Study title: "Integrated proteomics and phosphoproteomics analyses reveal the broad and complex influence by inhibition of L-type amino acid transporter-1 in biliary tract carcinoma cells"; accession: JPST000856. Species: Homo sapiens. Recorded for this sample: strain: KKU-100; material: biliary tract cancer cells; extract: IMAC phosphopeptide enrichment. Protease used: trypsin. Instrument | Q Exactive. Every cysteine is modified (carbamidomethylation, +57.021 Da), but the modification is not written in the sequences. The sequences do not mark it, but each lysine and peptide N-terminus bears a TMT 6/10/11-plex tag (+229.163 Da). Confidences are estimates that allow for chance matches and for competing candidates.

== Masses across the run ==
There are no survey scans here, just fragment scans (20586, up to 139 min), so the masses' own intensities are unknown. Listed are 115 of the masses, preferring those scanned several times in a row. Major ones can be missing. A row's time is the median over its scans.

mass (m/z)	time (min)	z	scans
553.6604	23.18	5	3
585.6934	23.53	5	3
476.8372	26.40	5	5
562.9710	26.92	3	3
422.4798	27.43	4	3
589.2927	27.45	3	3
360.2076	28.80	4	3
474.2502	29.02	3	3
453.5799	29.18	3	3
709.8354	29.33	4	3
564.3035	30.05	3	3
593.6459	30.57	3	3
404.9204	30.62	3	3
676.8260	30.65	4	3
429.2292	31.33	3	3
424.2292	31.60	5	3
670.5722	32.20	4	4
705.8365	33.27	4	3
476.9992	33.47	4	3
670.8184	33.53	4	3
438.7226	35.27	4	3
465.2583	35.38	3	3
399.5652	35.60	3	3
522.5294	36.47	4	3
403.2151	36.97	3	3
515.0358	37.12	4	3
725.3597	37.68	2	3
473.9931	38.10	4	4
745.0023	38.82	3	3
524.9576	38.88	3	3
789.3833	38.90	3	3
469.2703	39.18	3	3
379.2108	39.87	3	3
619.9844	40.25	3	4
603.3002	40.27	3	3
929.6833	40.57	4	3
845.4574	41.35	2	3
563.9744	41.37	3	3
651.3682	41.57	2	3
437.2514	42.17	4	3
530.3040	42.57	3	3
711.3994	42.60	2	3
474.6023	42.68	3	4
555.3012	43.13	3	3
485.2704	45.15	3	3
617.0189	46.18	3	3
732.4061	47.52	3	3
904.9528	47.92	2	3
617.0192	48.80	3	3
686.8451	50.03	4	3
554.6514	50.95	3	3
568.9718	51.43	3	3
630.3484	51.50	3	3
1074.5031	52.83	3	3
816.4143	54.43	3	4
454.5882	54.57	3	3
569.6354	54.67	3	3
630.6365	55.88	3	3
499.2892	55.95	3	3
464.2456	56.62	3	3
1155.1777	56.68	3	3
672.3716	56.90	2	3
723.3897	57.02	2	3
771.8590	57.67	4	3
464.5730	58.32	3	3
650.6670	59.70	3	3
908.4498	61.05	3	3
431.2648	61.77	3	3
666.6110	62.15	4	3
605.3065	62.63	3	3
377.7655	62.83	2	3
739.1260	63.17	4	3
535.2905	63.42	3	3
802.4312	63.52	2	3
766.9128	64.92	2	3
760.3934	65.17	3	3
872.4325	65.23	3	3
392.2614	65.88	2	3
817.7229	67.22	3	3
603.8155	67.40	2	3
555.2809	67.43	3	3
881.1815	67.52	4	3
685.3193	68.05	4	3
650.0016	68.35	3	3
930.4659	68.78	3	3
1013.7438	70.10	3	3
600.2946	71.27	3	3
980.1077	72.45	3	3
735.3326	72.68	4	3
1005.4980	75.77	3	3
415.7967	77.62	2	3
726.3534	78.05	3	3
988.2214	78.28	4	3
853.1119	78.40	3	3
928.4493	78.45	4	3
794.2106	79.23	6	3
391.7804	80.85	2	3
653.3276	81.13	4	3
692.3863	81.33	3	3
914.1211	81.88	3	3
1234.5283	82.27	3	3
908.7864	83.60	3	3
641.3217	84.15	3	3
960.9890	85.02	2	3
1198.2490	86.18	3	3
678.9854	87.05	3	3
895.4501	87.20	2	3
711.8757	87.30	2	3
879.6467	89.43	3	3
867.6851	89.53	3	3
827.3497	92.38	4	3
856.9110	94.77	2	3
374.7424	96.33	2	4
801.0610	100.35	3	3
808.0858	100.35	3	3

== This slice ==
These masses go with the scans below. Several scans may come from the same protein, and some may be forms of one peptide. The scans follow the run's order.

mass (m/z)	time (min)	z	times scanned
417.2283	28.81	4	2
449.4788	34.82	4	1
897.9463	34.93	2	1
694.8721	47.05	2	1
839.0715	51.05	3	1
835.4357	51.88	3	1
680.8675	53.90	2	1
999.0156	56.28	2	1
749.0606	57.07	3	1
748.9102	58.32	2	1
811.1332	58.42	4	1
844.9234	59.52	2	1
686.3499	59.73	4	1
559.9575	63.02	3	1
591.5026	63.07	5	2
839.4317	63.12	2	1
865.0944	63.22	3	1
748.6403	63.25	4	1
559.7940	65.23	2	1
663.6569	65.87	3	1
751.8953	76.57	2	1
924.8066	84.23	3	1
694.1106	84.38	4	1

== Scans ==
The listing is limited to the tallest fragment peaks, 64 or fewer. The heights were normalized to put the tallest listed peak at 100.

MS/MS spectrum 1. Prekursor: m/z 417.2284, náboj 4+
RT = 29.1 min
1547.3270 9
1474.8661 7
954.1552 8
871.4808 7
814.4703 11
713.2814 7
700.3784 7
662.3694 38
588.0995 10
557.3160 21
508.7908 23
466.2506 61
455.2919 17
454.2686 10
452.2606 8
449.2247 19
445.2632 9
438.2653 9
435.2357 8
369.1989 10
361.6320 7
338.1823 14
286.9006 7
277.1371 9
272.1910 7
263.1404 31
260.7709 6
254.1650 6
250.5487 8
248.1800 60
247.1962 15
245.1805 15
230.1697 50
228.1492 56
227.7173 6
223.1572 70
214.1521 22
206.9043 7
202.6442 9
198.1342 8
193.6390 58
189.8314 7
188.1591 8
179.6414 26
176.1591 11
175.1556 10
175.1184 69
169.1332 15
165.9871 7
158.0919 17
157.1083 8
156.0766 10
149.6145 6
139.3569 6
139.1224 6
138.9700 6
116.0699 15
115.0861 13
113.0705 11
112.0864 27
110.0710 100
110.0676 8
Marked peaks:
| m/z | ion |
|---|---|
| 175.1184 | y1 |
| 369.1989 | y3 |
| 466.2506 | y4 |
| 662.3694 | y6 |
| 508.7908 | y9 2+ |
| 557.3160 | y10 2+ |
| 193.6390 | b1 2+ |
| 277.1371 | b2 2+ |
| 157.1083 | y1-H2O |
| 158.0919 | y1-NH3 |
| 449.2247 | y4-NH3 |
| 455.2919 | b2-H3PO4 |
| 228.1492 | b2-H3PO4 2+ |
| 452.2606 | internal PPTR |
| 110.0710 | imm H |
| 112.0864 | imm R-NH3 |
| 230.1697 | tag ion |
Suggested sequence: RS[Phospho]PPTRPVPGHR
Posterior probability: 99%
Also possible: none in contention
From: Protein sprouty homolog 1 (SPRY1, O43609)

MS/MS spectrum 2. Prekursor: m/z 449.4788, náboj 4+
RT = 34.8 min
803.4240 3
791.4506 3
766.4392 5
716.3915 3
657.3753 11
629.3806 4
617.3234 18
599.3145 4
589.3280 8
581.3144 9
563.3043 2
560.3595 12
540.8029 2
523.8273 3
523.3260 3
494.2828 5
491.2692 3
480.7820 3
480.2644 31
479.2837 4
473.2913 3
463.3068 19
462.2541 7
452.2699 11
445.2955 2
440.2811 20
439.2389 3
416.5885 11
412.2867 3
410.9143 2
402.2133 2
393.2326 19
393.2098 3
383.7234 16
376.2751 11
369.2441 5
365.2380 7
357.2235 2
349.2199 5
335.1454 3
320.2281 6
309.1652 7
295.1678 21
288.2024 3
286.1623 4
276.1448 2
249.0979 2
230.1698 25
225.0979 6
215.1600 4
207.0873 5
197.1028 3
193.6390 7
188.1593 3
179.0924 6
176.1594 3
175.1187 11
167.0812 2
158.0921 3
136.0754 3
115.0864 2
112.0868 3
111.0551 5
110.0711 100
Marked peaks:
| m/z | ion |
|---|---|
| 376.2751 | y1 |
| 463.3068 | y2 |
| 560.3595 | y3 |
| 393.2326 | b1 |
| 480.2644 | b2 |
| 617.3234 | b3 |
| 309.1652 | b3 2+ |
| 716.3915 | b4 |
| 803.4240 | b5 |
| 402.2133 | b5 2+ |
| 445.2955 | y2-H2O |
| 629.3806 | y4-H3PO4 |
| 766.4392 | y5-H3PO4 |
| 383.7234 | y5-H3PO4 2+ |
| 491.2692 | y7-H3PO4 2+ |
| 540.8029 | y8-H3PO4 2+ |
| 462.2541 | b2-H2O |
| 599.3145 | b3-H2O |
| 393.2098 | b5-H2O 2+ |
| 365.2380 | a1 |
| 452.2699 | a2 |
| 589.3280 | a3 |
| 197.1028 | internal SH-CO |
| 207.0873 | internal SH-H2O |
| 225.0979 | internal SH |
| 110.0711 | imm H |
| 136.0754 | imm Y |
| 230.1698 | tag ion |
Suggested sequence: YSHVSQHS[Phospho]PSK
Posterior probability: 99%
Also possible: none in contention
From: Protein RRP5 homolog (PDCD11, Q14690)

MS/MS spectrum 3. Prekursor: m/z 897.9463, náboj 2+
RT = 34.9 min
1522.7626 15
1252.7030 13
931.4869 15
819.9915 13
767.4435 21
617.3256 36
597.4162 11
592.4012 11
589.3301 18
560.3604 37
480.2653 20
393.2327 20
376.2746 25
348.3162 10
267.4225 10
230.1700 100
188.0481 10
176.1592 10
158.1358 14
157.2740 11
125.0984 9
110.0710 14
The same neutral mass as scan 2, in a different charge state and at about the same time. Shared peaks include scan 2's b1, b2, b3, y1 and y3.
Marked peaks:
| m/z | ion |
|---|---|
| 376.2746 | y1 |
| 560.3604 | y3 |
| 393.2327 | b1 |
| 480.2653 | b2 |
| 617.3256 | b3 |
| 931.4869 | b6 |
| 589.3301 | a3 |
| 110.0710 | imm H |
| 230.1700 | tag ion |
Suggested sequence: YSHVSQHS[Phospho]PSK
Posterior probability: 95%
Also possible: none in contention
From: Protein RRP5 homolog (PDCD11, Q14690)

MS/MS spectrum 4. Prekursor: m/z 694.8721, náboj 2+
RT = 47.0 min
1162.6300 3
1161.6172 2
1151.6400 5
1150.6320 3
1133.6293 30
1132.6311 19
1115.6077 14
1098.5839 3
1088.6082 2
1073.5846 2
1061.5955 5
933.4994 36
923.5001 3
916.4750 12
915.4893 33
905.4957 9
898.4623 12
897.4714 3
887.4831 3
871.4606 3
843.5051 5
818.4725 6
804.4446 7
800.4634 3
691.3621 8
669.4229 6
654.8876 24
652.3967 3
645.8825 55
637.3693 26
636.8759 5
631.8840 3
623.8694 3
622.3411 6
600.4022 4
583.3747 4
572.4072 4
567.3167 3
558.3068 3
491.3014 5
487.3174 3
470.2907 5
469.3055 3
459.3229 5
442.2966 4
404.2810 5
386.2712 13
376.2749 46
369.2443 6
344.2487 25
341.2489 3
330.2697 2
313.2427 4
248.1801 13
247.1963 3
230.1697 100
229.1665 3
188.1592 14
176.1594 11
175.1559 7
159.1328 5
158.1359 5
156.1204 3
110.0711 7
Marked peaks:
| m/z | ion |
|---|---|
| 376.2749 | y1 |
| 491.3014 | y2 |
| 622.3411 | y3 |
| 386.2712 | b1 |
| 487.3174 | b2 |
| 600.4022 | b3 |
| 691.3621 | y4-H3PO4 |
| 804.4446 | y5-H3PO4 |
| 905.4957 | y6-H3PO4 |
| 469.3055 | b2-H2O |
| 470.2907 | b2-NH3 |
| 583.3747 | b3-NH3 |
| 669.4229 | b4-H3PO4 |
| 800.4634 | b5-H3PO4 |
| 915.4893 | b6-H3PO4 |
| 459.3229 | a2 |
| 572.4072 | a3 |
| 645.8825 | precursor-H3PO4 2+ |
| 230.1697 | tag ion |
Suggested sequence: RTLS[Phospho]MDK
Posterior probability: 99%
Also possible: none in contention
From: ATP-dependent 6-phosphofructokinase, liver type (PFKL, P17858)

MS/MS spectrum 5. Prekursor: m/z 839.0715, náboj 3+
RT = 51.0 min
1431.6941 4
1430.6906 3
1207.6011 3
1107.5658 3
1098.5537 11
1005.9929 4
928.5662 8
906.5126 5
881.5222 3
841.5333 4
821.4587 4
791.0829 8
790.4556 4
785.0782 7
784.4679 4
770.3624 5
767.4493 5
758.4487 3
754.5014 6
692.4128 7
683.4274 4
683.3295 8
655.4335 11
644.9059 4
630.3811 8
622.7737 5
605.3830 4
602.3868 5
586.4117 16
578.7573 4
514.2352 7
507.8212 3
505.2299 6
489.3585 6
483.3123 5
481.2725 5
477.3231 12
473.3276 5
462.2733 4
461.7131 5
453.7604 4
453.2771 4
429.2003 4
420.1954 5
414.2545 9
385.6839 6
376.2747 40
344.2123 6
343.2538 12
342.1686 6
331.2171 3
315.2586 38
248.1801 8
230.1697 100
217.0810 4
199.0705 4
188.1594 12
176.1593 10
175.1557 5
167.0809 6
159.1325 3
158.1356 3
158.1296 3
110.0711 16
Marked peaks:
| m/z | ion |
|---|---|
| 376.2747 | y1 |
| 489.3585 | y2 |
| 586.4117 | y3 |
| 344.2123 | b1 |
| 481.2725 | b2 |
| 683.3295 | b4 |
| 342.1686 | b4 2+ |
| 770.3624 | b5 |
| 385.6839 | b5 2+ |
| 429.2003 | b6 2+ |
| 655.4335 | y4-H3PO4 |
| 754.5014 | y5-H3PO4 |
| 841.5333 | y6-H3PO4 |
| 928.5662 | y7-H3PO4 |
| 420.1954 | b6-H2O 2+ |
| 514.2352 | b8-H2O 2+ |
| 578.7573 | b9-H2O 2+ |
| 453.2771 | a2 |
| 110.0711 | imm H |
| 230.1697 | tag ion |
Suggested sequence: NHSDSSTSESEVSSVS[Phospho]PLK
Posterior probability: 90%
Also possible: none in contention
From: Serine/threonine-protein phosphatase 4 regulatory subunit 2 (PPP4R2, Q9NY27)

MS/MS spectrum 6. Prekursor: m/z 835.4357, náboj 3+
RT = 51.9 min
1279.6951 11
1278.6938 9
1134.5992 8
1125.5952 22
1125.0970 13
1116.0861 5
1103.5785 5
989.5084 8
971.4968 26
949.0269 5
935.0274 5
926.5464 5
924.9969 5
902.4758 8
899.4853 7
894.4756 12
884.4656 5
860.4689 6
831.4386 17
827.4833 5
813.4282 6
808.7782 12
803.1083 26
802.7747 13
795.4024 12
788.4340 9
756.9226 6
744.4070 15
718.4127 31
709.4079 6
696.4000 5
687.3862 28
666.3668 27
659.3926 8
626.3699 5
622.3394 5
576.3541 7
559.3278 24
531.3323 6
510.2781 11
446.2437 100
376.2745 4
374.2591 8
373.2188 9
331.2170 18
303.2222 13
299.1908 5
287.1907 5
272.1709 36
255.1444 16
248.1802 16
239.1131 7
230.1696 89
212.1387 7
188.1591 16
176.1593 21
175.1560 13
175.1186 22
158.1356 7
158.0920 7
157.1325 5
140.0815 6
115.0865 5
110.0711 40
Marked peaks:
| m/z | ion |
|---|---|
| 175.1186 | y1 |
| 272.1709 | y2 |
| 373.2188 | y3 |
| 510.2781 | y4 |
| 666.3668 | y6 |
| 795.4024 | y7 |
| 894.4756 | y8 |
| 626.3699 | y9 2+ |
| 718.4127 | y11 2+ |
| 331.2170 | b1 |
| 446.2437 | b2 |
| 559.3278 | b3 |
| 687.3862 | b4 |
| 744.4070 | b5 |
| 831.4386 | b6 |
| 902.4758 | b7 |
| 158.0920 | y1-NH3 |
| 255.1444 | y2-NH3 |
| 709.4079 | y11-H2O 2+ |
| 860.4689 | y15-H3PO4 2+ |
| 813.4282 | b6-H2O |
| 884.4656 | b7-H2O |
| 971.4968 | b8-H3PO4 |
| 756.9226 | b11-H3PO4 2+ |
| 899.4853 | b14-H3PO4 2+ |
| 949.0269 | b15-H3PO4 2+ |
| 303.2222 | a1 |
| 531.3323 | a3 |
| 659.3926 | a4 |
| 802.7747 | precursor-H3PO4 3+ |
| 239.1131 | internal HT |
| 827.4833 | internal PSKVEG |
| 110.0711 | imm H |
| 230.1696 | tag ion |
| 803.1083 | precursor-H3PO4 3+ isotope |
Suggested sequence: TDLQGSAS[Phospho]PSKVEGVHTPR
Posterior probability: 50%
Also possible: TDLQGSASPS[Phospho]KVEGVHTPR (prob. 45%)
From: Phosphofurin acidic cluster sorting protein 1 (PACS1, Q6VY07)

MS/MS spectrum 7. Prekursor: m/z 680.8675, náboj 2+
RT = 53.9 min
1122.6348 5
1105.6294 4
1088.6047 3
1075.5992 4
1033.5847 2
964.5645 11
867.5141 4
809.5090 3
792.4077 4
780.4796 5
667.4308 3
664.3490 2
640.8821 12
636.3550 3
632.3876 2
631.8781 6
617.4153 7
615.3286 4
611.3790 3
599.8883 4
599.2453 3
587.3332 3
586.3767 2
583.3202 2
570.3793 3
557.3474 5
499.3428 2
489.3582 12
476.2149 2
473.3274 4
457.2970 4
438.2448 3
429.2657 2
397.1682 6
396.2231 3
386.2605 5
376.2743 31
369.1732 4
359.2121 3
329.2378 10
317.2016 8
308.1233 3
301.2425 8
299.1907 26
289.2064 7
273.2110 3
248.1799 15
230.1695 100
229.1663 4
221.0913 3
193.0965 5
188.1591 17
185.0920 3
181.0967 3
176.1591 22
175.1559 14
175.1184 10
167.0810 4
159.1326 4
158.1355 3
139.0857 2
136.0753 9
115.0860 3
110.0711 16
Marked peaks:
| m/z | ion |
|---|---|
| 376.2743 | y1 |
| 489.3582 | y2 |
| 617.4153 | y3 |
| 780.4796 | y4 |
| 867.5141 | y5 |
| 964.5645 | y6 |
| 397.1682 | b1 |
| 369.1732 | a1 |
| 631.8781 | precursor-H3PO4 2+ |
| 136.0753 | imm Y |
| 230.1695 | tag ion |
Suggested sequence: S[Phospho]PSYQIK
Posterior probability: 99%
Also possible: none in contention
From: Anaphase-promoting complex subunit 1 (ANAPC1, Q9H1A4)

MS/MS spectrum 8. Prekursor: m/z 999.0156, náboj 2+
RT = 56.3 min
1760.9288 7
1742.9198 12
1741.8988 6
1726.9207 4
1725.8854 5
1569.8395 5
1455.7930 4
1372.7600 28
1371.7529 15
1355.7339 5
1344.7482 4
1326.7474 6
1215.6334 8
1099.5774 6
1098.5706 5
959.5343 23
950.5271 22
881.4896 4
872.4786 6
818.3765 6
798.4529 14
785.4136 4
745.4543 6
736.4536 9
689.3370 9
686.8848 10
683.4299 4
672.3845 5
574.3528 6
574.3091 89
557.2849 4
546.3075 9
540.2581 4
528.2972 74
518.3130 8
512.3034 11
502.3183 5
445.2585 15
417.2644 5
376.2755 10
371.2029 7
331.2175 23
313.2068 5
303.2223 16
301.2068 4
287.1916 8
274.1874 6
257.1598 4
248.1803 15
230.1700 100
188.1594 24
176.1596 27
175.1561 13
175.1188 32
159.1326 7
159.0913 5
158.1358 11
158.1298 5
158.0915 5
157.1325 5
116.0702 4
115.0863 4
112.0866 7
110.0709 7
Marked peaks:
| m/z | ion |
|---|---|
| 175.1188 | y1 |
| 274.1874 | y2 |
| 574.3091 | y4 |
| 689.3370 | y5 |
| 818.3765 | y6 |
| 1371.7529 | y9 |
| 331.2175 | b1 |
| 445.2585 | b2 |
| 158.0915 | y1-NH3 |
| 257.1598 | y2-NH3 |
| 371.2029 | y3-NH3 |
| 557.2849 | y4-NH3 |
| 528.2972 | b3-H3PO4 |
| 303.2223 | a1 |
| 417.2644 | a2 |
| 683.4299 | internal PVKE |
| 798.4529 | internal PVKED |
| 112.0866 | imm R-NH3 |
| 159.0913 | imm W |
| 230.1700 | tag ion |
Suggested sequence: TNT[Phospho]PVKEDWNVR
Posterior probability: 99%
Also possible: none in contention
From: General transcription factor II-I (GTF2I, P78347)

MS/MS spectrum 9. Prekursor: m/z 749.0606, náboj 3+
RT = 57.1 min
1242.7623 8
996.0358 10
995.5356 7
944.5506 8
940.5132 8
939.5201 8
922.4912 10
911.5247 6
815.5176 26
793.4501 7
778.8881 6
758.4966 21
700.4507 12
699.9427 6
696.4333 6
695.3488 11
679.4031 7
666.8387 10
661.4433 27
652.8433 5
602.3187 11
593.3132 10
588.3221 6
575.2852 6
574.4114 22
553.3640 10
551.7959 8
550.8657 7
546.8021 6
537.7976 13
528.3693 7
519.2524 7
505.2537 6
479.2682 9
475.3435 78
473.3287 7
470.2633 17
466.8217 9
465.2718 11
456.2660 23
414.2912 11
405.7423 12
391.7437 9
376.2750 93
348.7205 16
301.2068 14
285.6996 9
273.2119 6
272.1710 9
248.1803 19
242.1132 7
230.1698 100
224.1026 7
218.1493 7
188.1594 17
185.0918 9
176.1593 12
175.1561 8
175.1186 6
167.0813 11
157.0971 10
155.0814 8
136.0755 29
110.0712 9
Marked peaks:
| m/z | ion |
|---|---|
| 376.2750 | y1 |
| 475.3435 | y2 |
| 574.4114 | y3 |
| 661.4433 | y4 |
| 758.4966 | y5 |
| 815.5176 | y6 |
| 301.2068 | b1 |
| 414.2912 | b2 |
| 285.6996 | b3 2+ |
| 519.2524 | b7 2+ |
| 553.3640 | b3-NH3 |
| 696.4333 | b5-H3PO4 |
| 348.7205 | b5-H3PO4 2+ |
| 405.7423 | b6-H3PO4 2+ |
| 939.5201 | b7-H3PO4 |
| 470.2633 | b7-H3PO4 2+ |
| 551.7959 | b8-H3PO4 2+ |
| 602.3187 | b9-H3PO4 2+ |
| 666.8387 | b10-H3PO4 2+ |
| 695.3488 | b11-H3PO4 2+ |
| 273.2119 | a1 |
| 155.0814 | internal GP |
| 157.0971 | internal PS-CO |
| 167.0813 | internal PS-H2O |
| 185.0918 | internal PS |
| 224.1026 | internal GPS-H2O |
| 242.1132 | internal GPS |
| 136.0755 | imm Y |
| 230.1698 | tag ion |
Suggested sequence: AIRGS[Phospho]NEYTEGPSVVK
Posterior probability: 99%
Also possible: none in contention
From: Protein sprouty homolog 1 (SPRY1, O43609)

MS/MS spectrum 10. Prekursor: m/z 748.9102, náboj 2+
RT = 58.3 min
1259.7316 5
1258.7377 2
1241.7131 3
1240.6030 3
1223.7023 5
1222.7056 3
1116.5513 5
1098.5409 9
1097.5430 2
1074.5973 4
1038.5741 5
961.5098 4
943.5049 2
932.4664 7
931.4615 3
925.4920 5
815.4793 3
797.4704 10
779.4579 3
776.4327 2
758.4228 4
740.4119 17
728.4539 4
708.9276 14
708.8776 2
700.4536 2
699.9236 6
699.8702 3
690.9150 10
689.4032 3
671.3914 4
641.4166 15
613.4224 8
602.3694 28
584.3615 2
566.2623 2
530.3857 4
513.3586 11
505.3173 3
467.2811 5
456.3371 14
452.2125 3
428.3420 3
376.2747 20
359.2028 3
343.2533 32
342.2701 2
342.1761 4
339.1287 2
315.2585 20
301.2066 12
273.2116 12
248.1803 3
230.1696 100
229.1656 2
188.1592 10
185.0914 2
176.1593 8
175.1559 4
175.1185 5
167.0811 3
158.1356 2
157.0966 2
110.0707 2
Marked peaks:
| m/z | ion |
|---|---|
| 376.2747 | y1 |
| 505.3173 | y2 |
| 602.3694 | y3 |
| 343.2533 | b1 |
| 456.3371 | b2 |
| 513.3586 | b3 |
| 641.4166 | b4 |
| 728.4539 | b5 |
| 584.3615 | y3-H2O |
| 671.3914 | y4-H3PO4 |
| 758.4228 | y5-H3PO4 |
| 943.5049 | y7-H3PO4 |
| 797.4704 | b6-H3PO4 |
| 315.2585 | a1 |
| 428.3420 | a2 |
| 613.4224 | a4 |
| 700.4536 | a5 |
| 699.9236 | precursor-H3PO4 2+ |
| 230.1696 | tag ion |
Suggested sequence: ILGQSS[Phospho]PEK
Posterior probability: 90%
Also possible: ILGQS[Phospho]SPEK (prob. 10%)
From: AT-rich interactive domain-containing protein 4A (ARID4A, P29374)

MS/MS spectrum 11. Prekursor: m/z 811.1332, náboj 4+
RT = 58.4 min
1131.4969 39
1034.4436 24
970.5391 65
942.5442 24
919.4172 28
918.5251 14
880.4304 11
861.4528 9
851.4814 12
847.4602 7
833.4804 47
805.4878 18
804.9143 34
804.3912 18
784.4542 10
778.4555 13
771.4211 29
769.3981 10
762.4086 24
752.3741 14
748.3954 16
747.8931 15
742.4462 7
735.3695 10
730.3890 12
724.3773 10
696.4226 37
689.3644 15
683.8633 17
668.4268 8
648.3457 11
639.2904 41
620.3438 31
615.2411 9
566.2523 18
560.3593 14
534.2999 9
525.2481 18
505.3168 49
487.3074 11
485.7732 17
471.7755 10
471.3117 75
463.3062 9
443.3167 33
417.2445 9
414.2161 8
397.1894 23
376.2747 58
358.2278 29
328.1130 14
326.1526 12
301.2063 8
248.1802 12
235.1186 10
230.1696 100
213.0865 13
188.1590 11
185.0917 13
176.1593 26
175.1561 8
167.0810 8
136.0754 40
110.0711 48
Marked peaks:
| m/z | ion |
|---|---|
| 376.2747 | y1 |
| 505.3168 | y2 |
| 620.3438 | y3 |
| 735.3695 | y4 |
| 615.2411 | y8 2+ |
| 301.2063 | b1 |
| 358.2278 | b2 |
| 471.3117 | b3 |
| 696.4226 | b5 |
| 833.4804 | b6 |
| 417.2445 | b6 2+ |
| 970.5391 | b7 |
| 485.7732 | b7 2+ |
| 534.2999 | b8 2+ |
| 648.3457 | b10 2+ |
| 683.8633 | b11 2+ |
| 747.8931 | b12 2+ |
| 804.9143 | b13 2+ |
| 861.4528 | b14 2+ |
| 487.3074 | y2-H2O |
| 804.3912 | y5-H3PO4 |
| 919.4172 | y6-H3PO4 |
| 1034.4436 | y7-H3PO4 |
| 1131.4969 | y8-H3PO4 |
| 566.2523 | y8-H3PO4 2+ |
| 443.3167 | a3 |
| 668.4268 | a5 |
| 805.4878 | a6 |
| 942.5442 | a7 |
| 185.0917 | internal PD-CO |
| 213.0865 | internal PD |
| 235.1186 | internal HP |
| 326.1526 | internal PPM |
| 328.1130 | internal PDD |
| 397.1894 | internal PPMA |
| 525.2481 | internal PPMAQ |
| 639.2904 | internal PPMAQN |
| 110.0711 | imm H |
| 136.0754 | imm Y |
| 230.1696 | tag ion |
| 748.3954 | b12 2+ isotope |
Suggested sequence: AGIPQHHPPMAQNLQYPDDS[Phospho]DDEK
Posterior probability: 99%
Also possible: none in contention
From: Nectin-1 (NECTIN1, Q15223)

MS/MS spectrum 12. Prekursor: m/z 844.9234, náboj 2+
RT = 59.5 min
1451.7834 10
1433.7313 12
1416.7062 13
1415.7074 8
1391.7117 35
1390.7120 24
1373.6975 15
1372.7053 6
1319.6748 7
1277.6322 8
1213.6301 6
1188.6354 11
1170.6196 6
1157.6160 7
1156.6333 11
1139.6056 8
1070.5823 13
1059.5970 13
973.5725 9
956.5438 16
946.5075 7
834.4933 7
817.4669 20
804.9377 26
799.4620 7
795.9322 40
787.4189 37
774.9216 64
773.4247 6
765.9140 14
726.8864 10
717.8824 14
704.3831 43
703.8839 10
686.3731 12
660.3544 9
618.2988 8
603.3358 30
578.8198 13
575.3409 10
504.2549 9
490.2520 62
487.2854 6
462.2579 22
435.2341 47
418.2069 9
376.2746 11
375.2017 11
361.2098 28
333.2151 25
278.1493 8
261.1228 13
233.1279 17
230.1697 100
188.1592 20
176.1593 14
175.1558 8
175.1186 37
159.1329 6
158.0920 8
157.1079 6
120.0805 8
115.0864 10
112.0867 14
Marked peaks:
| m/z | ion |
|---|---|
| 175.1186 | y1 |
| 435.2341 | y3 |
| 361.2098 | b1 |
| 490.2520 | b2 |
| 603.3358 | b3 |
| 704.3831 | b4 |
| 817.4669 | b5 |
| 973.5725 | b6 |
| 487.2854 | b6 2+ |
| 157.1079 | y1-H2O |
| 158.0920 | y1-NH3 |
| 418.2069 | y3-NH3 |
| 504.2549 | y4-H3PO4 |
| 618.2988 | y5-H3PO4 |
| 686.3731 | b4-H2O |
| 799.4620 | b5-H2O |
| 956.5438 | b6-NH3 |
| 1070.5823 | b7-NH3 |
| 1156.6333 | b8-H3PO4 |
| 578.8198 | b8-H3PO4 2+ |
| 333.2151 | a1 |
| 462.2579 | a2 |
| 575.3409 | a3 |
| 795.9322 | precursor-H3PO4 2+ |
| 233.1279 | internal PY-CO |
| 261.1228 | internal PY |
| 112.0867 | imm R-NH3 |
| 230.1697 | tag ion |
Suggested sequence: MEITIRNS[Phospho]PYR
Posterior probability: 99%
Also possible: none in contention
From: Cyclin-dependent kinase 11B (CDK11B, P21127) (or a close relative)

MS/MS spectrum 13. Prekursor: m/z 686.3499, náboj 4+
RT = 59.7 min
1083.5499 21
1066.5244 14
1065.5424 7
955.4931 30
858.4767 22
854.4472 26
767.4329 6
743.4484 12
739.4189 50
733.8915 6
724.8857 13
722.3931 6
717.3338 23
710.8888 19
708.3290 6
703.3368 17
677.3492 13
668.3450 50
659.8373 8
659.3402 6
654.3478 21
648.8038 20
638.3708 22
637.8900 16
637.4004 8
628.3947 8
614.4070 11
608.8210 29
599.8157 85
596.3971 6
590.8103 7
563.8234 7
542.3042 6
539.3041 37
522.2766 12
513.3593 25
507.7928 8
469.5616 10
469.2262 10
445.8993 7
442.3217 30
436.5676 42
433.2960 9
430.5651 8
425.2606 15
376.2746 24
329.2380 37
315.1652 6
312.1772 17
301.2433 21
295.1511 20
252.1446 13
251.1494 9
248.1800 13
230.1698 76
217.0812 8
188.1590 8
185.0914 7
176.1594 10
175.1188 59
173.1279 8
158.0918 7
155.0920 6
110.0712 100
Marked peaks:
| m/z | ion |
|---|---|
| 175.1188 | y1 |
| 312.1772 | y2 |
| 425.2606 | y3 |
| 539.3041 | y4 |
| 638.3708 | y5 |
| 739.4189 | y6 |
| 854.4472 | y7 |
| 955.4931 | y8 |
| 1083.5499 | y9 |
| 329.2380 | b1 |
| 442.3217 | b2 |
| 513.3593 | b3 |
| 614.4070 | b4 |
| 743.4484 | b5 |
| 858.4767 | b6 |
| 507.7928 | b7 2+ |
| 648.8038 | b9 2+ |
| 717.3338 | b10 2+ |
| 158.0918 | y1-NH3 |
| 295.1511 | y2-NH3 |
| 522.2766 | y4-NH3 |
| 722.3931 | y6-NH3 |
| 1065.5424 | y9-H2O |
| 1066.5244 | y9-NH3 |
| 596.3971 | b4-H2O |
| 542.3042 | b8-H3PO4 2+ |
| 599.8157 | b9-H3PO4 2+ |
| 668.3450 | b10-H3PO4 2+ |
| 708.3290 | b10-H2O 2+ |
| 724.8857 | b11-H3PO4 2+ |
| 301.2433 | a1 |
| 217.0812 | internal TD |
| 251.1494 | internal HL |
| 315.1652 | internal TVN |
| 110.0712 | imm H |
| 230.1698 | tag ion |
Suggested sequence: VLATEDRS[Phospho]DHLIQTDTVNLHR
Posterior probability: 99%
Also possible: none in contention
From: Ras-related protein Rab-9A (RAB9A, P51151)

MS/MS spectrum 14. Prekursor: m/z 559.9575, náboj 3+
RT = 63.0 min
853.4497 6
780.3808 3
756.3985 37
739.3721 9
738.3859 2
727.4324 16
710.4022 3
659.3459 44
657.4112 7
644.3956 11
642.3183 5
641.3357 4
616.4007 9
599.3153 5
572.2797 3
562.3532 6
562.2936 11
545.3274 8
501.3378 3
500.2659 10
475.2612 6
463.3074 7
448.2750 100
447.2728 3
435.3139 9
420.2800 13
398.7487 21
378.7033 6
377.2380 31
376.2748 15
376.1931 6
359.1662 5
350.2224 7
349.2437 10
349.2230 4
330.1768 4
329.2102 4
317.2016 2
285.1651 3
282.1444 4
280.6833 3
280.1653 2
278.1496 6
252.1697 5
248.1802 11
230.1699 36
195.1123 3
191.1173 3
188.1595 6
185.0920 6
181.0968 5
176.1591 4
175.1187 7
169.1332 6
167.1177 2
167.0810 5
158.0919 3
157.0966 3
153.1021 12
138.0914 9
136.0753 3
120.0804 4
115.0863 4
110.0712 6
Marked peaks:
| m/z | ion |
|---|---|
| 175.1187 | y1 |
| 376.1931 | y4 |
| 475.2612 | y5 |
| 562.2936 | y6 |
| 659.3459 | y7 |
| 330.1768 | y7 2+ |
| 756.3985 | y8 |
| 378.7033 | y8 2+ |
| 853.4497 | y9 |
| 377.2380 | b1 |
| 448.2750 | b2 |
| 545.3274 | b3 |
| 644.3956 | b4 |
| 158.0919 | y1-NH3 |
| 359.1662 | y4-NH3 |
| 641.3357 | y7-H2O |
| 642.3183 | y7-NH3 |
| 738.3859 | y8-H2O |
| 739.3721 | y8-NH3 |
| 727.4324 | b5-H3PO4 |
| 349.2437 | a1 |
| 420.2800 | a2 |
| 616.4007 | a4 |
| 157.0966 | internal VG |
| 167.0810 | internal PS-H2O |
| 167.1177 | internal PP-CO |
| 185.0920 | internal PS |
| 195.1123 | internal PP |
| 282.1444 | internal PPS |
| 120.0804 | imm F |
| 230.1699 | tag ion |
Suggested sequence: FAPVT[Phospho]PPPSVGGSR
Posterior probability: 99%
Also possible: none in contention
From: F-box/LRR-repeat protein 20 (FBXL20, Q96IG2)

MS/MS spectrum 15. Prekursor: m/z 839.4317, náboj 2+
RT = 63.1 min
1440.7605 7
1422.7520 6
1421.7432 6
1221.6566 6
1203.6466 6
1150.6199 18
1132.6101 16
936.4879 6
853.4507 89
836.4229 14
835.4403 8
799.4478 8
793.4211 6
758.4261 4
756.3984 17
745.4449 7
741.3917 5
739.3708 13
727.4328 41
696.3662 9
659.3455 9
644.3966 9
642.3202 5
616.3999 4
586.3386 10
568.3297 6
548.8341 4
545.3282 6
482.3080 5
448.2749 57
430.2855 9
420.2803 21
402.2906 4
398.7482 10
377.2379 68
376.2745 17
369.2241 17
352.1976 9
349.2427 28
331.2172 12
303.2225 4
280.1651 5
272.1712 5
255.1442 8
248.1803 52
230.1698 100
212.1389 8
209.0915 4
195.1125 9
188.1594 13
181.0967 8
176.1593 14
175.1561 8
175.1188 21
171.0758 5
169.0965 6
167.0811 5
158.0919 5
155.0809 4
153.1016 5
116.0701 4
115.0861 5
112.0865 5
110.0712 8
The same neutral mass as scan 14, at another charge and at about the same time. Recurring here: that scan's b1, b2, b3, b4, y1, y7, y8 and y9.
Marked peaks:
| m/z | ion |
|---|---|
| 175.1188 | y1 |
| 659.3455 | y7 |
| 756.3984 | y8 |
| 853.4507 | y9 |
| 377.2379 | b1 |
| 448.2749 | b2 |
| 545.3282 | b3 |
| 644.3966 | b4 |
| 158.0919 | y1-NH3 |
| 642.3202 | y7-NH3 |
| 739.3708 | y8-NH3 |
| 835.4403 | y9-H2O |
| 836.4229 | y9-NH3 |
| 936.4879 | y10-H3PO4 |
| 1132.6101 | y12-H3PO4 |
| 1203.6466 | y13-H3PO4 |
| 727.4328 | b5-H3PO4 |
| 349.2427 | a1 |
| 420.2803 | a2 |
| 616.3999 | a4 |
| 169.0965 | internal AP |
| 195.1125 | internal PP |
| 112.0865 | imm R-NH3 |
| 230.1698 | tag ion |
Suggested sequence: FAPVT[Phospho]PPPSVGGSR
Posterior probability: 99%
Also possible: none in contention
From: F-box/LRR-repeat protein 20 (FBXL20, Q96IG2)

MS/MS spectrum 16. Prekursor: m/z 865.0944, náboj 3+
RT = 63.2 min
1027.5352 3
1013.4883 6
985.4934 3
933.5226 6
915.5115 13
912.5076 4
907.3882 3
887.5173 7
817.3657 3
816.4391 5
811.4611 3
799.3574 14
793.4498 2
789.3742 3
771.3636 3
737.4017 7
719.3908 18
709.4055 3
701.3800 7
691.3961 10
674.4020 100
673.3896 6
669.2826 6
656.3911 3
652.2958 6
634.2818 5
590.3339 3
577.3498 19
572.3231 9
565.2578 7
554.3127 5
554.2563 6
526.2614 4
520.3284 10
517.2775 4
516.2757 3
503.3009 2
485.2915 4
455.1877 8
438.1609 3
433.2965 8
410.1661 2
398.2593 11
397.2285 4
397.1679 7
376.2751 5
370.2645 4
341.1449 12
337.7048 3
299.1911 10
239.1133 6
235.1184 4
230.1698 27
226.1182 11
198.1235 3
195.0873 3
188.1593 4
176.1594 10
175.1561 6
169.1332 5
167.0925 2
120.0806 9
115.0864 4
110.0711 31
Marked peaks:
| m/z | ion |
|---|---|
| 376.2751 | y1 |
| 433.2965 | y2 |
| 520.3284 | y3 |
| 577.3498 | y4 |
| 674.4020 | y5 |
| 337.7048 | y5 2+ |
| 811.4611 | y6 |
| 912.5076 | y7 |
| 1027.5352 | y8 |
| 397.1679 | b1 |
| 817.3657 | b5 |
| 1013.4883 | b7 |
| 503.3009 | y3-NH3 |
| 656.3911 | y5-H2O |
| 793.4498 | y6-H2O |
| 397.2285 | y6-H2O 2+ |
| 398.2593 | b2-H3PO4 |
| 485.2915 | b3-H3PO4 |
| 565.2578 | b3-H2O |
| 572.3231 | b4-H3PO4 |
| 652.2958 | b4-H2O |
| 719.3908 | b5-H3PO4 |
| 799.3574 | b5-H2O |
| 816.4391 | b6-H3PO4 |
| 915.5115 | b7-H3PO4 |
| 789.3742 | a5 |
| 985.4934 | a7 |
| 198.1235 | internal PQ-CO |
| 226.1182 | internal PQ |
| 235.1184 | internal HP |
| 239.1133 | internal TH |
| 341.1449 | internal PQD |
| 455.1877 | internal PQDN |
| 554.2563 | internal PQDNV |
| 669.2826 | internal PQDNVD |
| 110.0711 | imm H |
| 120.0806 | imm F |
| 230.1698 | tag ion |
Suggested sequence: S[Phospho]VSSFPVPQDNVDTHPGSGK
Posterior probability: 99%
Also possible: none in contention
From: Autophagy-related protein 16-1 (ATG16L1, Q676U5)

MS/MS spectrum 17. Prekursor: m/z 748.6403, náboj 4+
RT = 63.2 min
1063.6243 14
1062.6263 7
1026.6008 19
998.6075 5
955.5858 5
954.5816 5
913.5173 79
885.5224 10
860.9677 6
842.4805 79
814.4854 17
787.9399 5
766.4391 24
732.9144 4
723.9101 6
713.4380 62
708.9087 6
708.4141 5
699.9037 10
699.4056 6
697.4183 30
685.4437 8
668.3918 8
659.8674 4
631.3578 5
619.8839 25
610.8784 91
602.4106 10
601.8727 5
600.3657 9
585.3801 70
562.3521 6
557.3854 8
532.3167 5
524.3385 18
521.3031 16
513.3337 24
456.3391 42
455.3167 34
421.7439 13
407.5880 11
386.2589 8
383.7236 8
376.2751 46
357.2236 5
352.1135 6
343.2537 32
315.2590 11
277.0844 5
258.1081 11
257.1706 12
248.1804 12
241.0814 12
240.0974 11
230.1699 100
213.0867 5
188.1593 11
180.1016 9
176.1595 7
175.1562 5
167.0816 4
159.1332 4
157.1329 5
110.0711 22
Marked peaks:
| m/z | ion |
|---|---|
| 376.2751 | y1 |
| 513.3337 | y2 |
| 257.1706 | y2 2+ |
| 600.3657 | y3 |
| 697.4183 | y4 |
| 659.8674 | y7 2+ |
| 343.2537 | b1 |
| 456.3391 | b2 |
| 585.3801 | b3 |
| 713.4380 | b4 |
| 842.4805 | b5 |
| 913.5173 | b6 |
| 1026.6008 | b7 |
| 766.4391 | y5-H3PO4 |
| 383.7236 | y5-H3PO4 2+ |
| 562.3521 | y6-H3PO4 2+ |
| 610.8784 | y7-H3PO4 2+ |
| 668.3918 | y8-H3PO4 2+ |
| 860.9677 | y11-H3PO4 2+ |
| 315.2590 | a1 |
| 557.3854 | a3 |
| 685.4437 | a4 |
| 814.4854 | a5 |
| 885.5224 | a6 |
| 998.6075 | a7 |
| 213.0867 | internal DP |
| 240.0974 | internal EQ-H2O |
| 258.1081 | internal EQ |
| 277.0844 | internal M[Oxidation]E |
| 455.3167 | internal PK |
| 110.0711 | imm H |
| 230.1699 | tag ion |
Suggested sequence: LLEQEALM[Oxidation]EQQDPKS[Phospho]PSHK
Posterior probability: 99%
Also possible: none in contention
From: Formin-like protein 2 (FMNL2, Q96PY5)

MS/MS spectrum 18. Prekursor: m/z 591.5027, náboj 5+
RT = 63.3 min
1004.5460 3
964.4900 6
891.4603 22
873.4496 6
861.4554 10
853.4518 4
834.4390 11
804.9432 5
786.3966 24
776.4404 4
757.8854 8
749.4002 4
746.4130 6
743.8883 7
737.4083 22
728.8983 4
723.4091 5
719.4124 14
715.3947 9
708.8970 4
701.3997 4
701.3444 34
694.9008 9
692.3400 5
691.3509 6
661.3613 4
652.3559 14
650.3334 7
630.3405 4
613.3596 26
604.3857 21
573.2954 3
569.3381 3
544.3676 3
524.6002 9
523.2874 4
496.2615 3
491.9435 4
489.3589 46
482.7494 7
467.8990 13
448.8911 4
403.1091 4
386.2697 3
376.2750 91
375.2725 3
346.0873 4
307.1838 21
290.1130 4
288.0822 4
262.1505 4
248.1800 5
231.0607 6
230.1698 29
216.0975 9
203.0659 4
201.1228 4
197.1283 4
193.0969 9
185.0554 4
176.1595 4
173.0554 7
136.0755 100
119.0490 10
Marked peaks:
| m/z | ion |
|---|---|
| 376.2750 | y1 |
| 489.3589 | y2 |
| 604.3857 | y3 |
| 719.4124 | y4 |
| 834.4390 | y5 |
| 891.4603 | y6 |
| 1004.5460 | y7 |
| 386.2697 | b1 |
| 964.4900 | b6 |
| 482.7494 | b6 2+ |
| 448.8911 | b10 3+ |
| 701.3444 | b11 2+ |
| 467.8990 | b11 3+ |
| 757.8854 | b12 2+ |
| 786.3966 | b13 2+ |
| 524.6002 | b13 3+ |
| 701.3997 | y4-H2O |
| 873.4496 | y6-H2O |
| 613.3596 | b4-H3PO4 |
| 307.1838 | b4-H3PO4 2+ |
| 652.3559 | b11-H3PO4 2+ |
| 692.3400 | b11-H2O 2+ |
| 708.8970 | b12-H3PO4 2+ |
| 737.4083 | b13-H3PO4 2+ |
| 173.0554 | internal GD |
| 203.0659 | internal DD-CO |
| 216.0975 | internal SQ |
| 231.0607 | internal DD |
| 288.0822 | internal GDD |
| 346.0873 | internal DDD |
| 403.1091 | internal GDDD |
| 136.0755 | imm Y |
| 230.1698 | tag ion |
Suggested sequence: RGTS[Phospho]PRPPEGGLGYSQLGDDDLK
Posterior probability: 90%
Also possible: RGT[Phospho]SPRPPEGGLGYSQLGDDDLK (prob. 10%)
From: Cyclin-dependent kinase 11B (CDK11B, P21127) (or a close relative)

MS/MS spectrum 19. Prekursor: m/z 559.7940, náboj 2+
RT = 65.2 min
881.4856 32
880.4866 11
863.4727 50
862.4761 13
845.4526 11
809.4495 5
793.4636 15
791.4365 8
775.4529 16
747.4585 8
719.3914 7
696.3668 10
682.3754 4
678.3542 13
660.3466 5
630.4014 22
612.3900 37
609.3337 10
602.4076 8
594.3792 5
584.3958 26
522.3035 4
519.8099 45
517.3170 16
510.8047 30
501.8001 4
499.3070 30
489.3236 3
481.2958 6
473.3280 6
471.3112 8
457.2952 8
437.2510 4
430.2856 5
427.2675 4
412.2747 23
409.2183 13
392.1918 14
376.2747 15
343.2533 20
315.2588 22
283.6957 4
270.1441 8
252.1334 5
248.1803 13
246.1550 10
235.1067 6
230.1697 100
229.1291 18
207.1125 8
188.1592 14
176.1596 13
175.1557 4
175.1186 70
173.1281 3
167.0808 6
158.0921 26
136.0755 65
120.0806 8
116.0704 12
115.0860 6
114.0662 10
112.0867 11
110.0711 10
Marked peaks:
| m/z | ion |
|---|---|
| 175.1186 | y1 |
| 246.1550 | y2 |
| 409.2183 | y3 |
| 522.3035 | y4 |
| 609.3337 | y5 |
| 343.2533 | b1 |
| 158.0921 | y1-NH3 |
| 229.1291 | y2-NH3 |
| 392.1918 | y3-NH3 |
| 678.3542 | y6-H3PO4 |
| 412.2747 | b2-H3PO4 |
| 499.3070 | b3-H3PO4 |
| 612.3900 | b4-H3PO4 |
| 775.4529 | b5-H3PO4 |
| 315.2588 | a1 |
| 510.8047 | precursor-H3PO4 2+ |
| 207.1125 | internal YA-CO |
| 235.1067 | internal YA |
| 112.0867 | imm R-NH3 |
| 136.0755 | imm Y |
| 230.1697 | tag ion |
Suggested sequence: IS[Phospho]SIYAR
Posterior probability: 65%
Also possible: ISS[Phospho]IYAR (prob. 30%)
From: Structural maintenance of chromosomes protein 1A (SMC1A, Q14683)

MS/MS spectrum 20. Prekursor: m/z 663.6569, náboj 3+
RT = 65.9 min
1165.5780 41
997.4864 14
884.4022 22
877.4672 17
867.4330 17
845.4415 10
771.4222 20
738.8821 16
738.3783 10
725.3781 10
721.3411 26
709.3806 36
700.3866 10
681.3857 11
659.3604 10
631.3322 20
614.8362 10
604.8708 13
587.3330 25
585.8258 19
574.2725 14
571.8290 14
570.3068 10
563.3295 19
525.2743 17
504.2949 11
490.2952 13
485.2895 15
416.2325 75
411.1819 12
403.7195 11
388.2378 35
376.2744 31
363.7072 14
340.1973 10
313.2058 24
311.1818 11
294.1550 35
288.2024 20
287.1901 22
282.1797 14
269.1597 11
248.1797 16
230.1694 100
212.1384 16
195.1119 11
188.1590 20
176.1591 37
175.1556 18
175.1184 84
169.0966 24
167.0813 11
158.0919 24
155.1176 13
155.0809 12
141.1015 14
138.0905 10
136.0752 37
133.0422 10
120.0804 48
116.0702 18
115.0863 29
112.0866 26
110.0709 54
Marked peaks:
| m/z | ion |
|---|---|
| 175.1184 | y1 |
| 288.2024 | y2 |
| 287.1901 | b1 |
| 416.2325 | b2 |
| 570.3068 | b4 |
| 363.7072 | b5 2+ |
| 504.2949 | b8 2+ |
| 585.8258 | b9 2+ |
| 659.3604 | b10 2+ |
| 158.0919 | y1-NH3 |
| 574.2725 | y5-H3PO4 |
| 721.3411 | y6-H3PO4 |
| 884.4022 | y7-H3PO4 |
| 997.4864 | y8-H3PO4 |
| 1165.5780 | y10-H3PO4 |
| 738.3783 | y13-H3PO4 2+ |
| 709.3806 | b5-NH3 |
| 403.7195 | b6-NH3 2+ |
| 877.4672 | b7-NH3 |
| 388.2378 | a2 |
| 485.2895 | a3 |
| 141.1015 | internal PA-CO |
| 155.0809 | internal PG |
| 169.0966 | internal PA |
| 282.1797 | internal PAL |
| 311.1818 | internal PGR |
| 112.0866 | imm R-NH3 |
| 120.0804 | imm F |
| 133.0422 | imm C(cam) |
| 136.0752 | imm Y |
| 230.1694 | tag ion |
| 738.8821 | y13-H3PO4 2+ isotope |
Suggested sequence: GEPGRPALYFCGS[Phospho]IR
Posterior probability: 99%
Also possible: none in contention
From: 5-hydroxymethyl-dUMP N-hydrolase (DNPH1, O43598)

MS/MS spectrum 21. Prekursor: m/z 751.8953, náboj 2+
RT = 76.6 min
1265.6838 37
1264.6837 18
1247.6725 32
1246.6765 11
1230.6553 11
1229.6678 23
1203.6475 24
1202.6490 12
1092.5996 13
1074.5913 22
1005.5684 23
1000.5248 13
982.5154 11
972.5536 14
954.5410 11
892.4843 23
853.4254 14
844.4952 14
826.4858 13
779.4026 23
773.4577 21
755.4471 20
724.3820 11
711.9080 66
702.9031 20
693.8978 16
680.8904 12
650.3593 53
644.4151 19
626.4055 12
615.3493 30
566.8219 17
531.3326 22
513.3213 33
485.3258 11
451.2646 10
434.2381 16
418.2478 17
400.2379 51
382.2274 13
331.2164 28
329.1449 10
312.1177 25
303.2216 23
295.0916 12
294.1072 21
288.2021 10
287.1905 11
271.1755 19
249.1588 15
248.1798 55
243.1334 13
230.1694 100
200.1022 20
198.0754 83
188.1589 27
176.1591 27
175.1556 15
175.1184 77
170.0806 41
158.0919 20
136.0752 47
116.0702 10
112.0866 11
Marked peaks:
| m/z | ion |
|---|---|
| 175.1184 | y1 |
| 288.2021 | y2 |
| 451.2646 | y3 |
| 650.3593 | y5 |
| 779.4026 | y6 |
| 892.4843 | y7 |
| 1005.5684 | y8 |
| 331.2164 | b1 |
| 724.3820 | b4 |
| 853.4254 | b5 |
| 158.0919 | y1-NH3 |
| 271.1755 | y2-NH3 |
| 434.2381 | y3-NH3 |
| 1074.5913 | y9-H3PO4 |
| 400.2379 | b2-H3PO4 |
| 513.3213 | b3-H3PO4 |
| 626.4055 | b4-H3PO4 |
| 755.4471 | b5-H3PO4 |
| 826.4858 | b6-H3PO4 |
| 954.5410 | b7-H3PO4 |
| 303.2216 | a1 |
| 702.9031 | precursor-H3PO4 2+ |
| 329.1449 | internal EAQ |
| 112.0866 | imm R-NH3 |
| 136.0752 | imm Y |
| 230.1694 | tag ion |
Suggested sequence: TS[Phospho]IIEAQYLR
Posterior probability: 98%
Also possible: none in contention
From: Protein RRP5 homolog (PDCD11, Q14690)

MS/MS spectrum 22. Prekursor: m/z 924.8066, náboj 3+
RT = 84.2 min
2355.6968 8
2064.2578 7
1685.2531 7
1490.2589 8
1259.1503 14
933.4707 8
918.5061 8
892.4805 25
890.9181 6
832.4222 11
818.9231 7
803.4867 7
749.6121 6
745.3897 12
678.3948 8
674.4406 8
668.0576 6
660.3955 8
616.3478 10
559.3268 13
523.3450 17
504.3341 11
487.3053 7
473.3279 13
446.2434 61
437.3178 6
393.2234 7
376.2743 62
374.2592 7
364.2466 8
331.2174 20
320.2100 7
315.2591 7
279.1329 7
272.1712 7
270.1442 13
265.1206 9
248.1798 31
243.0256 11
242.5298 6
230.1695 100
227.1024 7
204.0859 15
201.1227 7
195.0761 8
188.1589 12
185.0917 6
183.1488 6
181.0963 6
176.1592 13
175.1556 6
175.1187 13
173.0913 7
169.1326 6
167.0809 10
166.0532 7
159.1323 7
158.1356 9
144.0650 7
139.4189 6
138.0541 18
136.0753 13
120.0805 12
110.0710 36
Marked peaks:
| m/z | ion |
|---|---|
| 376.2743 | y1 |
| 504.3341 | y2 |
| 674.4406 | y4 |
| 803.4867 | y5 |
| 918.5061 | y6 |
| 331.2174 | b1 |
| 446.2434 | b2 |
| 559.3268 | b3 |
| 616.3478 | b4 |
| 745.3897 | b5 |
| 832.4222 | b6 |
| 933.4707 | b7 |
| 487.3053 | y2-NH3 |
| 678.3948 | y10-H3PO4 2+ |
| 230.1695 | tag ion |
Suggested sequence: TDLGESTASLDS[Phospho]IVRDEGIQK
Posterior probability: 80%
Also possible: TDLGESTAS[Phospho]LDSIVRDEGIQK (prob. 15%)
From: Cadherin EGF LAG seven-pass G-type receptor 1 (CELSR1, Q9NYQ6)

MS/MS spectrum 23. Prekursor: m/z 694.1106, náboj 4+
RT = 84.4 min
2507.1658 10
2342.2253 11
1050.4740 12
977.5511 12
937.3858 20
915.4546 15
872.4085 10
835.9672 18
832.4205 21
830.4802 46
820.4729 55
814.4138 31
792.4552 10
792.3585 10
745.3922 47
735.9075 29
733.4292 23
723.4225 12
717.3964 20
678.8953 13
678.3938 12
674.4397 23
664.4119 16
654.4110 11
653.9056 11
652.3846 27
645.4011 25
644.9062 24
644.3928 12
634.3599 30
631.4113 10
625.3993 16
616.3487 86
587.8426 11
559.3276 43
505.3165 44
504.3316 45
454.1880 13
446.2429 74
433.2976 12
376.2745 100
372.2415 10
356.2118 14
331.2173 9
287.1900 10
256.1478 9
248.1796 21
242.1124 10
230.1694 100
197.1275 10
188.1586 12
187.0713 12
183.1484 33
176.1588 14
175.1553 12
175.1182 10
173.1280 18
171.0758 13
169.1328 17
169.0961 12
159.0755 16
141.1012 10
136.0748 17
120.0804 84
Marked peaks:
| m/z | ion |
|---|---|
| 376.2745 | y1 |
| 504.3316 | y2 |
| 674.4397 | y4 |
| 331.2173 | b1 |
| 446.2429 | b2 |
| 559.3276 | b3 |
| 616.3487 | b4 |
| 745.3922 | b5 |
| 832.4205 | b6 |
| 678.3938 | y10-H3PO4 2+ |
| 735.9075 | y11-H3PO4 2+ |
| 792.4552 | y12-H3PO4 2+ |
| 835.9672 | y13-H3PO4 2+ |
| 814.4138 | b6-H2O |
| 915.4546 | b7-H2O |
| 717.3964 | a5 |
| 230.1694 | tag ion |
| 678.8953 | y10-H3PO4 2+ isotope |
Suggested sequence: TDLGESTASLDS[Phospho]IVRDEGIQK via the M+1 peak
Posterior probability: 99%
Also possible: none in contention
From: Cadherin EGF LAG seven-pass G-type receptor 1 (CELSR1, Q9NYQ6)

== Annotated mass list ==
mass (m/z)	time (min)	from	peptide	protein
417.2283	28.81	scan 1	RS[Phospho]PPTRPVPGHR	SPRY1
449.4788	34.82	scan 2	YSHVSQHS[Phospho]PSK	PDCD11
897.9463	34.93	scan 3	YSHVSQHS[Phospho]PSK	PDCD11
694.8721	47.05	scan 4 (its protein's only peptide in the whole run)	RTLS[Phospho]MDK	PFKL (rests on one peptide)
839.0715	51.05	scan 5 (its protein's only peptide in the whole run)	NHSDSSTSESEVSSVS[Phospho]PLK	PPP4R2 (rests on one peptide)
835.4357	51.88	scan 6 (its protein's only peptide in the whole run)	TDLQGSAS[Phospho]PSKVEGVHTPR (site uncertain)	PACS1 (rests on one peptide)
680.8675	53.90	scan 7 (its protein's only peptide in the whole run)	S[Phospho]PSYQIK	ANAPC1 (rests on one peptide)
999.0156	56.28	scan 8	TNT[Phospho]PVKEDWNVR	GTF2I
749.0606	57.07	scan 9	AIRGS[Phospho]NEYTEGPSVVK	SPRY1
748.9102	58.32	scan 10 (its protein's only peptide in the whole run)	ILGQSS[Phospho]PEK (site uncertain)	ARID4A (rests on one peptide)
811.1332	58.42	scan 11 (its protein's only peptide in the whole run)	AGIPQHHPPMAQNLQYPDDS[Phospho]DDEK	NECTIN1 (rests on one peptide)
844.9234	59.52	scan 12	MEITIRNS[Phospho]PYR	CDK11B (or a close relative)
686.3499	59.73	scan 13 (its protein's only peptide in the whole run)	VLATEDRS[Phospho]DHLIQTDTVNLHR	RAB9A (rests on one peptide)
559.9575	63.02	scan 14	FAPVT[Phospho]PPPSVGGSR	FBXL20
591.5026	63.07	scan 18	RGTS[Phospho]PRPPEGGLGYSQLGDDDLK (site uncertain)	CDK11B (or a close relative)
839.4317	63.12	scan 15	FAPVT[Phospho]PPPSVGGSR	FBXL20
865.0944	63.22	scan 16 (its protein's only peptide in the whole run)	S[Phospho]VSSFPVPQDNVDTHPGSGK	ATG16L1 (rests on one peptide)
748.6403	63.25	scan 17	LLEQEALM[Oxidation]EQQDPKS[Phospho]PSHK	FMNL2
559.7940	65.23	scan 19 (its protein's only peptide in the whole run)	IS[Phospho]SIYAR (site uncertain)	SMC1A (rests on one peptide)
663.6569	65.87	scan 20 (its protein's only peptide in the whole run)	GEPGRPALYFCGS[Phospho]IR	DNPH1 (rests on one peptide)
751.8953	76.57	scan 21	TS[Phospho]IIEAQYLR	PDCD11
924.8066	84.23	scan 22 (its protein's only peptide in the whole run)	TDLGESTASLDS[Phospho]IVRDEGIQK (site uncertain)	CELSR1 (rests on one peptide)
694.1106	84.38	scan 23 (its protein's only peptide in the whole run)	TDLGESTASLDS[Phospho]IVRDEGIQK via the M+1 peak	CELSR1 (rests on one peptide)

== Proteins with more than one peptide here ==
- Scans 1 and 9: 2 peptides of Protein sprouty homolog 1 (SPRY1, O43609). These scans cover residues 46-61 and 138-149 of its 319 residues.
- Scans 2, 3 and 21: 2 peptides of Protein RRP5 homolog (PDCD11, Q14690). These scans cover residues 437-446 and 1353-1363 of its 1871 residues.
- Scans 12 and 18: 2 peptides of Cyclin-dependent kinase 11B (CDK11B, P21127). These scans cover residues 58-68 and 749-771 of its 795 residues. Each could also come from a close relative.